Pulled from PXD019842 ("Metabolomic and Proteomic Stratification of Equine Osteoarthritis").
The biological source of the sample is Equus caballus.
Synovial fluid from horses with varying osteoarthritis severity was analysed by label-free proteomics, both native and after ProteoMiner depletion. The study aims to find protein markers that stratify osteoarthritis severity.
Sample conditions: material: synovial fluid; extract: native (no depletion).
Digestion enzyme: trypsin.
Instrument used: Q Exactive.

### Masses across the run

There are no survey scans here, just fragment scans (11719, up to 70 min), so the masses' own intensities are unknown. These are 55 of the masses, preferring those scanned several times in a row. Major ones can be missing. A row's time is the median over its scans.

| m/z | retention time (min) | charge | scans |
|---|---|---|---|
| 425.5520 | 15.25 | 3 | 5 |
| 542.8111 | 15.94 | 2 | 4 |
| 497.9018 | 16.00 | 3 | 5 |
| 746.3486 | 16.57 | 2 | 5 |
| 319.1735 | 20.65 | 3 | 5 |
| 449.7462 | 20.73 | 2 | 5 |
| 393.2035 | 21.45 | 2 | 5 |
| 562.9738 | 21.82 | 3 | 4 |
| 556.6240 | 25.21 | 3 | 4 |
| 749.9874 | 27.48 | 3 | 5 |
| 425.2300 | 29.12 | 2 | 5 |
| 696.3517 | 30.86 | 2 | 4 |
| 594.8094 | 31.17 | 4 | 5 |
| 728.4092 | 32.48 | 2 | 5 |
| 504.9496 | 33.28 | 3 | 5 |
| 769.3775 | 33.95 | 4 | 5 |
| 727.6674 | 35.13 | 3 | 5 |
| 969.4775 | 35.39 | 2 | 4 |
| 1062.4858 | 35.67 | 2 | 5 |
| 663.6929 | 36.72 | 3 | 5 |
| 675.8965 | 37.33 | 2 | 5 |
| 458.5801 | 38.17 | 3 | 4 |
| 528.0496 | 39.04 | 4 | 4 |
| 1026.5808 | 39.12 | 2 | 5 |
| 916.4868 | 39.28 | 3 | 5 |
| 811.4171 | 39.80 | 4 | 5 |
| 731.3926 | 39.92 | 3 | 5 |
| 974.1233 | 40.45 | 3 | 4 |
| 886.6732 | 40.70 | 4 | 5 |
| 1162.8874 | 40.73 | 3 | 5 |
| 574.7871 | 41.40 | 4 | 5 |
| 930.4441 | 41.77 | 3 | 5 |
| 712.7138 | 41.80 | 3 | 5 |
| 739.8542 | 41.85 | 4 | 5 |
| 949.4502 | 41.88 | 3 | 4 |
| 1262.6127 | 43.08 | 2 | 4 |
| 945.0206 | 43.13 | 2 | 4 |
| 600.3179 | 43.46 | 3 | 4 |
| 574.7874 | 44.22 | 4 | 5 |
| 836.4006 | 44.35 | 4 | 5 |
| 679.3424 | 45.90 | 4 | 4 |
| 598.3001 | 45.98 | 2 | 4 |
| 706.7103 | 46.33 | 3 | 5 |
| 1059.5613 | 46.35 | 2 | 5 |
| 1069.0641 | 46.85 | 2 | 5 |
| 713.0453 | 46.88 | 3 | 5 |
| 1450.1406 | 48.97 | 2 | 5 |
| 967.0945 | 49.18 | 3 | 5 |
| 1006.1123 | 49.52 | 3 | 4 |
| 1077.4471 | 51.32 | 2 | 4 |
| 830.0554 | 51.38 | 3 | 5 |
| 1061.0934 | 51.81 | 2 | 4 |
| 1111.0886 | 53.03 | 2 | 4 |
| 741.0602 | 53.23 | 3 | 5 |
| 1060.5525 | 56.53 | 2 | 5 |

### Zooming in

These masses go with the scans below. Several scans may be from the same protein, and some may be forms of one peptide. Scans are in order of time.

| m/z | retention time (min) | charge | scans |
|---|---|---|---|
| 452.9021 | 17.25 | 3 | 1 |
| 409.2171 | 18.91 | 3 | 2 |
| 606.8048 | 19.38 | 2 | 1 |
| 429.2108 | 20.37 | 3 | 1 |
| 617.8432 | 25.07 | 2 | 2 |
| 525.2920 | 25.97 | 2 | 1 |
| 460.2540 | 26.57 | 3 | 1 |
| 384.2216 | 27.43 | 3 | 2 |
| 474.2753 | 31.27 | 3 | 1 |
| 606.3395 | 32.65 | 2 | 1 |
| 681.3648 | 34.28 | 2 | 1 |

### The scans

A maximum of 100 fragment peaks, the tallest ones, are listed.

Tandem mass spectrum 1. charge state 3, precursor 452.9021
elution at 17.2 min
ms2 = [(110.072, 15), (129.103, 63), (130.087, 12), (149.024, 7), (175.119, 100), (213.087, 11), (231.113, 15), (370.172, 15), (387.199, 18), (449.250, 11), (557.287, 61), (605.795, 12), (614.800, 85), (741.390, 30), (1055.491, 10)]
First choice: KDSERPSGIPDR (almost certain)
Peak assignments:
y1+ +R	175.119
y3+ +PD	387.199
y7+	741.390
y8++ +R	449.250
y10++ +SE	557.287
y11++ +D	614.800
y3-NH3+	370.172
y11-H2O++	605.795
internal-PD	213.087

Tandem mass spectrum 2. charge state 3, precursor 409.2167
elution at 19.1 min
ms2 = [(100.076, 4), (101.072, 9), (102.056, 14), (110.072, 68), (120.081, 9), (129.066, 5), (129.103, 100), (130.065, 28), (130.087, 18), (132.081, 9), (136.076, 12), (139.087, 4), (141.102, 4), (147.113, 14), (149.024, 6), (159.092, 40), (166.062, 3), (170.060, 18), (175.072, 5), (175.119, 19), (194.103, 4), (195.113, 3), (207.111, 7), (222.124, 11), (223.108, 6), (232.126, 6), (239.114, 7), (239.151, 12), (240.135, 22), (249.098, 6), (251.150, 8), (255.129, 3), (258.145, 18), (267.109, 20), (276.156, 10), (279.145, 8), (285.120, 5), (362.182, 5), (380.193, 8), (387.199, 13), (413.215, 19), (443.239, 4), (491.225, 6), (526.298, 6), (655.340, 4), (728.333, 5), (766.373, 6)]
First choice: QKWQELHEK (almost certain)
Peak assignments:
y1+ +K	147.113
y2+ +E	276.156
y3+ +H	413.215
y3++	207.111
y4+ +L	526.298
y5+ +E	655.340
b3+ +QKW	443.239
b3++	222.124
y1-H2O+	129.103
y1-NH3+	130.087
y2-H2O+	258.145
y6-NH3+	766.373
b2-H2O+	239.151
b2-NH3+	240.135
b2-H2O++	120.081
a1+	101.072
internal-HE-CO	239.114
internal-HE-H2O	249.098
internal-LH	251.150
internal-HE	267.109
internal-ELH-H2O	362.182
internal-ELH	380.193
E immonium	102.056
H immonium	110.072
W immonium	159.092

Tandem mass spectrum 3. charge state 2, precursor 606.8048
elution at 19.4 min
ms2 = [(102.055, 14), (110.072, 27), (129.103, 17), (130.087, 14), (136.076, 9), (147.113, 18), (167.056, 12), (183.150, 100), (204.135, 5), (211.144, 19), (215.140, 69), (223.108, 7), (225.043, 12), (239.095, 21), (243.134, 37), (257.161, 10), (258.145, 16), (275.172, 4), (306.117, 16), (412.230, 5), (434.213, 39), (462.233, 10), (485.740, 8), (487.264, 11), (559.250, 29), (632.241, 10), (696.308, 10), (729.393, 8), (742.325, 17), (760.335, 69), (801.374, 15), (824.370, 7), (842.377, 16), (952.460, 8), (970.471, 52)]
First choice: IEPIPDNHQK + a sodium ion in place of a proton (+21.982 Da) (site open) (highly likely)
Peak assignments:
y1+ +K	147.113
y2+ +Q	275.172
y3+ +H	412.230
y6+ +PD[+21.9819]N	760.335
y8+ +PI	970.471
y8++	485.740
b2+ +IE	243.134
b7+	801.374
y1-H2O+	129.103
y1-NH3+	130.087
y2-H2O+	257.161
y2-NH3+	258.145
y6-H2O+	742.325
y8-H2O+	952.460
a2+	215.140
internal-PI-CO	183.150
internal-PI	211.144
internal-PIPD[+21.9819]N	559.250
internal-PIPD[+21.9819]NH	696.308
E immonium	102.055
H immonium	110.072

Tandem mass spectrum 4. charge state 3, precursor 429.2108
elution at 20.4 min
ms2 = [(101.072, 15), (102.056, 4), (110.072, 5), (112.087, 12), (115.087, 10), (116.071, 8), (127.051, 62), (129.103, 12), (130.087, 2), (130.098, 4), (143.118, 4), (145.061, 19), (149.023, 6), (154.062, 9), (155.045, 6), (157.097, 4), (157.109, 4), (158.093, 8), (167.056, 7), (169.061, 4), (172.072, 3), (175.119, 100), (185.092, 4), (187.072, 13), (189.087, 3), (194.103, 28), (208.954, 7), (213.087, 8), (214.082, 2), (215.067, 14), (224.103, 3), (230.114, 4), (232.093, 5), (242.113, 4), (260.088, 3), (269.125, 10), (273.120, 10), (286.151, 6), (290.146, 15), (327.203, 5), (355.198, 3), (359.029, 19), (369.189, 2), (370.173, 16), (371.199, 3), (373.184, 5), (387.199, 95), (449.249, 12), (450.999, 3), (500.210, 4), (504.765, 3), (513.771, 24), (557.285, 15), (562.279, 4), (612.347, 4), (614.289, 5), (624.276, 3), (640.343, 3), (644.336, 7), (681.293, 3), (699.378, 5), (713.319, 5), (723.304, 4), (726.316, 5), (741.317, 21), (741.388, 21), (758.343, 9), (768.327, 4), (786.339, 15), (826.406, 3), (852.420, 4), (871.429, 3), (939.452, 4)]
Relative to scan 1, this peptide measures about 71.07 Da lighter. Recurring here: that scan's y1+, y3+, y7+, y8++ and y10++.
First choice: [+57.0215]-DSERPSGIPDR (highly likely); or D[+57.0215]SERPSGIPDR (less likely)
Localization is not certain.
Peak assignments (first sequence):
y1+ +R	175.119
y2+ +D	290.146
y3+ +P	387.199
y3++	194.103
y6+ +SGI	644.336
y7+ +P	741.388
y7++	371.199
y8++ +R	449.249
y9++ +E	513.771
y10++ +S	557.285
b2+ +[+57.0215]-DS	260.088
b4++ +ER	273.120
b7+ +PSG	786.339
y1-H2O+	157.109
y1-NH3+	158.093
y3-H2O+	369.189
y3-NH3+	370.173
y9-H2O++	504.765
b5-H2O+	624.276
b7-H2O+	768.327
a1+	145.061
a2+	232.093
a7+	758.343
internal-PS-CO	157.097
internal-PS	185.092
internal-PD	213.087
internal-PSG-H2O	224.103
internal-PSG	242.113
internal-ER	286.151
internal-PSGI	355.198
internal-SER	373.184
E immonium	102.056
R-NH3 immonium	112.087

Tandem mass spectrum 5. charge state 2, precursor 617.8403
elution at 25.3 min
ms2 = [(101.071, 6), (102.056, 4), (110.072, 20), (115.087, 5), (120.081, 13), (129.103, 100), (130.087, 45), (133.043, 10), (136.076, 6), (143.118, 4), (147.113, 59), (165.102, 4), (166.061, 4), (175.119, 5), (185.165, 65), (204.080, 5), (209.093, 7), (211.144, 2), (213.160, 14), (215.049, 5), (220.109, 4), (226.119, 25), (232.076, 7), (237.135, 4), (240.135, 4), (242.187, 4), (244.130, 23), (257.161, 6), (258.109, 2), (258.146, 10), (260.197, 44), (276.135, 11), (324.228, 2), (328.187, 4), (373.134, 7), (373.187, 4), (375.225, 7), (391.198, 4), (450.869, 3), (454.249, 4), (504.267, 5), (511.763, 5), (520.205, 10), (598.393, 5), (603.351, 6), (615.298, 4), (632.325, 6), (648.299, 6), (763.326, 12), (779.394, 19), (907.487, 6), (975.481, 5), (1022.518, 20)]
First choice: LVDKFQEDIK (almost certain)
Peak assignments:
y1+ +K	147.113
y2+ +I	260.197
y3+ +D	375.225
y4+ +E	504.267
y5+ +Q	632.325
y6+ +F	779.394
y7+ +K	907.487
y7++	454.249
y8+ +D	1022.518
y8++	511.763
b2+ +LV	213.160
b3+ +D	328.187
b5+ +KF	603.351
b8+ +QED	975.481
y1-H2O+	129.103
y1-NH3+	130.087
y2-H2O+	242.187
y5-NH3+	615.298
a2+	185.165
internal-DK	244.130
internal-QE	258.109
internal-FQ	276.135
internal-QED	373.134
internal-DKF	391.198
internal-FQED	520.205
Q immonium	101.071
E immonium	102.056
F immonium	120.081

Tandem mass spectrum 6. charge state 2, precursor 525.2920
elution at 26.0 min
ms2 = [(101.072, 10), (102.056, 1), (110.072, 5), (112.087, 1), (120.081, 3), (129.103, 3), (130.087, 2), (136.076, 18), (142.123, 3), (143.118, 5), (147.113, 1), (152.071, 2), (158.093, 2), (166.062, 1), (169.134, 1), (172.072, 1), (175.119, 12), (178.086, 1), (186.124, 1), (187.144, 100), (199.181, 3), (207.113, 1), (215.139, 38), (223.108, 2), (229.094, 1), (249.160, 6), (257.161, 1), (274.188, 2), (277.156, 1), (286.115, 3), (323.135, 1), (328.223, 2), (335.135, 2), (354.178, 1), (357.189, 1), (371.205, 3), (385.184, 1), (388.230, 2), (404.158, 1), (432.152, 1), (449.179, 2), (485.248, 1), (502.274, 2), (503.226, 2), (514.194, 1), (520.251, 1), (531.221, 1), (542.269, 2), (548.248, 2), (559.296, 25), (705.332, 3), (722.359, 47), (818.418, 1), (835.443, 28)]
First choice: TLIHDVN[-17.0265]VR (more likely than not)
Peak assignments:
y1+ +R	175.119
y2+ +V	274.188
y3+ +N[-17.0265]	371.205
y6+ +HDV	722.359
y7+ +I	835.443
b2+ +TL	215.139
b3+ +I	328.223
y1-NH3+	158.093
y2-NH3+	257.161
y3-NH3+	354.178
y6-NH3+	705.332
y7-NH3+	818.418
a2+	187.144
internal-HDVN[-17.0265]	449.179
H immonium	110.072
R-NH3 immonium	112.087

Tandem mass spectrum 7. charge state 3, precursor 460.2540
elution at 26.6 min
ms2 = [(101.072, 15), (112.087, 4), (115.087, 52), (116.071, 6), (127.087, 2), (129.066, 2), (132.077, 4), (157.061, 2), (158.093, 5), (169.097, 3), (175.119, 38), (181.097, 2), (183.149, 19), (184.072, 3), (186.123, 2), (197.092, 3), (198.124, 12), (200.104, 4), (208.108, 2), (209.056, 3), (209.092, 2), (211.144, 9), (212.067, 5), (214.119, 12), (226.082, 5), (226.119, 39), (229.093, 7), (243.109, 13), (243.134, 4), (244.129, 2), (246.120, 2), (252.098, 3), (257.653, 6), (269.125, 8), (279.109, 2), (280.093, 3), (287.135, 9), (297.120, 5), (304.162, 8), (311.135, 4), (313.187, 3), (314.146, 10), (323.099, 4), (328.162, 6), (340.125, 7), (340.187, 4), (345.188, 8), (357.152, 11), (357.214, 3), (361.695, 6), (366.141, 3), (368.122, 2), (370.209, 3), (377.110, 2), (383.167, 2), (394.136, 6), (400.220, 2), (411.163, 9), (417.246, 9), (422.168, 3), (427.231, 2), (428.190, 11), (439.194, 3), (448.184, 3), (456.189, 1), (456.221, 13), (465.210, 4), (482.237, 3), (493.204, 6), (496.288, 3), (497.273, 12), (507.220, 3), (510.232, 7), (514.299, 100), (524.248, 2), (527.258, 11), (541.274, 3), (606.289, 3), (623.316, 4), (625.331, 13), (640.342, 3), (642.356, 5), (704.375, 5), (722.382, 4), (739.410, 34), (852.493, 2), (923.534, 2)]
First choice: VNNQALPQPIER (almost certain)
Peak assignments:
y1+ +R	175.119
y2+ +E	304.162
y3+ +I	417.246
y4+ +P	514.299
y4++	257.653
y5+ +Q	642.356
y6+ +P	739.410
y6++	370.209
y7+ +L	852.493
y8+ +A	923.534
y11+++ +NNQ	427.231
b2+ +VN	214.119
b3+ +N	328.162
b4+ +Q	456.221
b5+ +A	527.258
b6+ +L	640.342
y1-NH3+	158.093
y2-NH3+	287.135
y3-NH3+	400.220
y4-H2O+	496.288
y4-NH3+	497.273
y5-NH3+	625.331
y6-NH3+	722.382
y6-NH3++	361.695
b2-NH3+	197.092
b3-NH3+	311.135
b4-NH3+	439.194
b5-NH3+	510.232
b6-NH3+	623.316
a2+	186.123
internal-LP-CO	183.149
internal-PQ-CO	198.124
internal-QA	200.104
internal-LP	211.144
internal-PQ	226.119
internal-NN	229.093
internal-NQ	243.109
internal-IE	243.134
internal-QAL	313.187
internal-NQA	314.146
internal-PIE	340.187
internal-NNQ	357.152
internal-NNQA	428.190
Q immonium	101.072
R-NH3 immonium	112.087

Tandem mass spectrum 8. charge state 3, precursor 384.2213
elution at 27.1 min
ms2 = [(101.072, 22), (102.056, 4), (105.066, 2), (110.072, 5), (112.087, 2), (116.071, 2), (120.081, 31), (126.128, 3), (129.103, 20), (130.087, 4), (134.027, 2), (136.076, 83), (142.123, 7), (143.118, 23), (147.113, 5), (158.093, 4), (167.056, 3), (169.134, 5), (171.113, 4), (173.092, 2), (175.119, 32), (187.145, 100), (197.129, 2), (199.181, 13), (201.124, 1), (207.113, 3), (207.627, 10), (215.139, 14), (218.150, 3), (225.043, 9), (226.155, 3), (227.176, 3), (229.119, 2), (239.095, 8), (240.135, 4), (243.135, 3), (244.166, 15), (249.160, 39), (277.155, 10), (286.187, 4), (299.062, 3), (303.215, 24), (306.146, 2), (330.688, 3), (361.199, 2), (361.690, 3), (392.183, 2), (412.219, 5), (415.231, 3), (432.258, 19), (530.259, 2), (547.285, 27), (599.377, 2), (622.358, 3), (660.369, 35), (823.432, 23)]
First choice: TIIYLDREK (almost certain)
Peak assignments:
y1+ +K	147.113
y3+ +RE	432.258
y4+ +D	547.285
y5+ +L	660.369
y5++	330.688
y6+ +Y	823.432
y6++	412.219
b2+ +TI	215.139
y1-H2O+	129.103
y1-NH3+	130.087
y3-NH3+	415.231
y3-H2O++	207.627
y4-NH3+	530.259
b2-H2O+	197.129
a2+	187.145
internal-II-CO	199.181
internal-LD-CO	201.124
internal-II	227.176
internal-LD	229.119
internal-IY-CO	249.160
internal-IY	277.155
internal-YLD	392.183
E immonium	102.056
R-NH3 immonium	112.087
Y immonium	136.076

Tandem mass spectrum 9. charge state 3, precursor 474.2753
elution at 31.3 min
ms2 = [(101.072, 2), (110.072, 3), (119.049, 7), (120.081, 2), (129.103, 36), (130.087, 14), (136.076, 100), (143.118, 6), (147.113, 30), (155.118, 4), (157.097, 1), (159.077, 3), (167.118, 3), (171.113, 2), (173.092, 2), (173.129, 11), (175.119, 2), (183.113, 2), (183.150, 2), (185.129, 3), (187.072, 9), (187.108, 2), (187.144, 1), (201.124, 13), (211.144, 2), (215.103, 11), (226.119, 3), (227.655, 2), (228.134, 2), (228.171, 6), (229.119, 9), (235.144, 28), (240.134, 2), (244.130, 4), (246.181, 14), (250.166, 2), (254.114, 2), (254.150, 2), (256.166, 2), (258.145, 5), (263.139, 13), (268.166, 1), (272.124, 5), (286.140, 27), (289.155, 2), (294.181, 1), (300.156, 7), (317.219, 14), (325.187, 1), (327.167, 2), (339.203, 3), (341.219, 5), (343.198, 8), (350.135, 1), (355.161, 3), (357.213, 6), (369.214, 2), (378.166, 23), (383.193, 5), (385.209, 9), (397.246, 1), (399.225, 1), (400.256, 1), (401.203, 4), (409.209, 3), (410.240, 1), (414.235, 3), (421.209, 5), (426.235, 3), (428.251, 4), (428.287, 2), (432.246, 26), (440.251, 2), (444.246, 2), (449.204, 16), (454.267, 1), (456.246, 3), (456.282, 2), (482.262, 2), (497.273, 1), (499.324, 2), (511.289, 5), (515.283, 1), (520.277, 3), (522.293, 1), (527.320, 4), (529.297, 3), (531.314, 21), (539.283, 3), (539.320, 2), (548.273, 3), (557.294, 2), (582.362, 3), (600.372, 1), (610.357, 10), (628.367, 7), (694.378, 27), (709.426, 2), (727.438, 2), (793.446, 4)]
First choice: VKDLATVYVDAVK (almost certain)
Peak assignments:
y1+ +K	147.113
y2+ +V	246.181
y3+ +A	317.219
y4+ +D	432.246
y5+ +V	531.314
y6+ +Y	694.378
y7+ +V	793.446
b2+ +VK	228.171
b3+ +D	343.198
b4+ +L	456.282
b5+ +A	527.320
b6+ +T	628.367
b7+ +V	727.438
y1-H2O+	129.103
y1-NH3+	130.087
y4-H2O+	414.235
b2-NH3+	211.144
b3-H2O+	325.187
b6-H2O+	610.357
b7-H2O+	709.426
a4+	428.287
a5+	499.324
a6+	600.372
internal-AV-CO	143.118
internal-DA-CO	159.077
internal-AV	171.113
internal-AT	173.092
internal-TV-CO	173.129
internal-TV-H2O	183.113
internal-LA	185.129
internal-DA	187.072
internal-VD-CO	187.108
internal-TV	201.124
internal-VD	215.103
internal-DL	229.119
internal-VY-CO	235.144
internal-KD	244.130
internal-VY	263.139
internal-VDA	286.140
internal-DLA	300.156
internal-KDL	357.213
internal-YVD	378.166
internal-VDAV	385.209
internal-DLAT	401.203
internal-KDLA	428.251
internal-YVDA	449.204
Y immonium	136.076

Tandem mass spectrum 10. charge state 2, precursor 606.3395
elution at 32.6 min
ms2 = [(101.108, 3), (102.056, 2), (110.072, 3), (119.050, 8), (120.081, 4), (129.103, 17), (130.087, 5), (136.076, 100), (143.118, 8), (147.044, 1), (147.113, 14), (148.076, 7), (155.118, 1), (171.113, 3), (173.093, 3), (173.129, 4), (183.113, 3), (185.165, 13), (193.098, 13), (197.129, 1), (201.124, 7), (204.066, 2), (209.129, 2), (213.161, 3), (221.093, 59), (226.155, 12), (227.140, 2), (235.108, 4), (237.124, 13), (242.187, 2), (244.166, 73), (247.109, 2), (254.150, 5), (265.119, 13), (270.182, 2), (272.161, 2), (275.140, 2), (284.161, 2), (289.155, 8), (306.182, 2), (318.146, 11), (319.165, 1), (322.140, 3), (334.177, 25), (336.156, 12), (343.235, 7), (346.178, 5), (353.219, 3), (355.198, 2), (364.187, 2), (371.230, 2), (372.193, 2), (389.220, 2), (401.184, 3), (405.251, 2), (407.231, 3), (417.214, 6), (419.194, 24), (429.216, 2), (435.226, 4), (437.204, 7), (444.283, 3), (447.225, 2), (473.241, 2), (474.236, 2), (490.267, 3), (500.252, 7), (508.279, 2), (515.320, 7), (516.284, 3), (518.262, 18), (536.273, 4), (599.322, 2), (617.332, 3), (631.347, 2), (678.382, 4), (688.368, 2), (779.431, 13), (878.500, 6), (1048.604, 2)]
First choice: YGLVTYATVPK (almost certain)
Peak assignments:
y1+ +K	147.113
y2+ +P	244.166
y3+ +V	343.235
y4+ +T	444.283
y5+ +A	515.320
y6+ +Y	678.382
y7+ +T	779.431
y8+ +V	878.500
y10+ +GL	1048.604
b2+ +YG	221.093
b3+ +L	334.177
y1-H2O+	129.103
y1-NH3+	130.087
y2-H2O+	226.155
y2-NH3+	227.140
b5-H2O+	516.284
a2+	193.098
a3+	306.182
internal-GL-CO	143.118
internal-GL	171.113
internal-AT	173.093
internal-VT-CO	173.129
internal-VT-H2O	183.113
internal-LV-CO	185.165
internal-VP	197.129
internal-VT	201.124
internal-LV	213.161
internal-YA	235.108
internal-TY-CO	237.124
internal-TY-H2O	247.109
internal-ATV-H2O	254.150
internal-TY	265.119
internal-GLV	270.182
internal-ATV	272.161
internal-TYA-H2O	318.146
internal-TYA	336.156
internal-VTY-H2O	346.178
internal-VTY	364.187
internal-GLVT	371.230
internal-VTYA	435.226
internal-TYAT	437.204
K immonium	101.108
Y immonium	136.076

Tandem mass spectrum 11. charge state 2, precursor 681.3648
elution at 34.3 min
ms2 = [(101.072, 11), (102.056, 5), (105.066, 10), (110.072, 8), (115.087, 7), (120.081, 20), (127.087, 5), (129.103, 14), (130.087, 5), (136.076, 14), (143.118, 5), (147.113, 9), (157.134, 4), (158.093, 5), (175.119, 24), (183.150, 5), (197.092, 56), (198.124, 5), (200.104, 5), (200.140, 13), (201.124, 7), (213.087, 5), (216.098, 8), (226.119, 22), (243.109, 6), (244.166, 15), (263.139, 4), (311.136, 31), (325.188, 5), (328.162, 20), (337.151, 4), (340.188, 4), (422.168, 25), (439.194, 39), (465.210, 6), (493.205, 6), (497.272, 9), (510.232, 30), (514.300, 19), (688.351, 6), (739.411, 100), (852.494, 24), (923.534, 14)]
Against scan 7, this peptide measures about 17.03 Da lighter. Recurring here: scan 7's y1+, y4+, y6+, y7+ and y8+. Moved by the same mass: scan 7's b2+ to 197.092, b3+ to 311.136, b4+ to 439.194, b5+ to 510.232.
First choice: VN[-17.0265]NQALPQPIER (more likely than not); or VNNQ[-17.0265]ALPQPIER (less likely)
Localization is not certain.
Peak assignments (first sequence):
y1+ +R	175.119
y4+ +PIE	514.300
y6+ +PQ	739.411
y7+ +L	852.494
y8+ +A	923.534
b2+ +VN[-17.0265]	197.092
b3+ +N	311.136
b4+ +Q	439.194
b5+ +A	510.232
y1-NH3+	158.093
y4-NH3+	497.272
b4-NH3+	422.168
b5-NH3+	493.205
internal-PQ-CO	198.124
internal-QA	200.104
internal-PQ	226.119
internal-NQ	243.109
internal-PIE	340.188
Q immonium	101.072
E immonium	102.056

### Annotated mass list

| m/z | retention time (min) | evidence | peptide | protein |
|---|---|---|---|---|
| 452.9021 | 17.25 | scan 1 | KDSERPSGIPDR | IGL |
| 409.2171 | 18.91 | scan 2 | QKWQELHEK | APOA1 |
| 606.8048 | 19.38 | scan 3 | IEPIPDNHQK + a sodium ion in place of a proton (+21.982 Da) (site open) | IGHM (or a close relative) |
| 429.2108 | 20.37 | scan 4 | [+57.0215]-DSERPSGIPDR (site uncertain) | IGL |
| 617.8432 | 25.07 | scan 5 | LVDKFQEDIK | a variant or close relative of SERPINA1 |
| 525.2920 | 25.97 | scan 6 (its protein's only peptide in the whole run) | TLIHDVN[-17.0265]VR (uncertain) | IGL, if the peptide is right (rests on one peptide) |
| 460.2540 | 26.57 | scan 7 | VNNQALPQPIER | IGHM |
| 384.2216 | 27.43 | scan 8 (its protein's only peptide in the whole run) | TIIYLDREK | MDN1 (rests on one peptide) |
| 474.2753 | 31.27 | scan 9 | VKDLATVYVDAVK | APOA1 |
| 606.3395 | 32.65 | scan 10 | YGLVTYATVPK | CFB |
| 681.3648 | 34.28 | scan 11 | VN[-17.0265]NQALPQPIER (uncertain) | IGHM, if the peptide is right |

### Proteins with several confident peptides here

- Scans 1 and 4: 2 peptides of Immmunoglobulin lambda light chain variable region (IGL, A0A0A1E417). These scans cover residues 68-79 of its 221 residues.
- Scans 2 and 9: 2 peptides of Apolipoprotein A-I (APOA1, A0A9L0RR06). These scans cover residues 34-46 and 140-148 of its 251 residues.
- Scans 3 and 7: 2 peptides of Immunoglobulin heavy constant mu (IGHM, A0A3Q2I9S7). These scans cover residues 126-135 and 239-250 of its 453 residues. 1 of the peptides could also come from a close relative. Scan 11 may belong here too.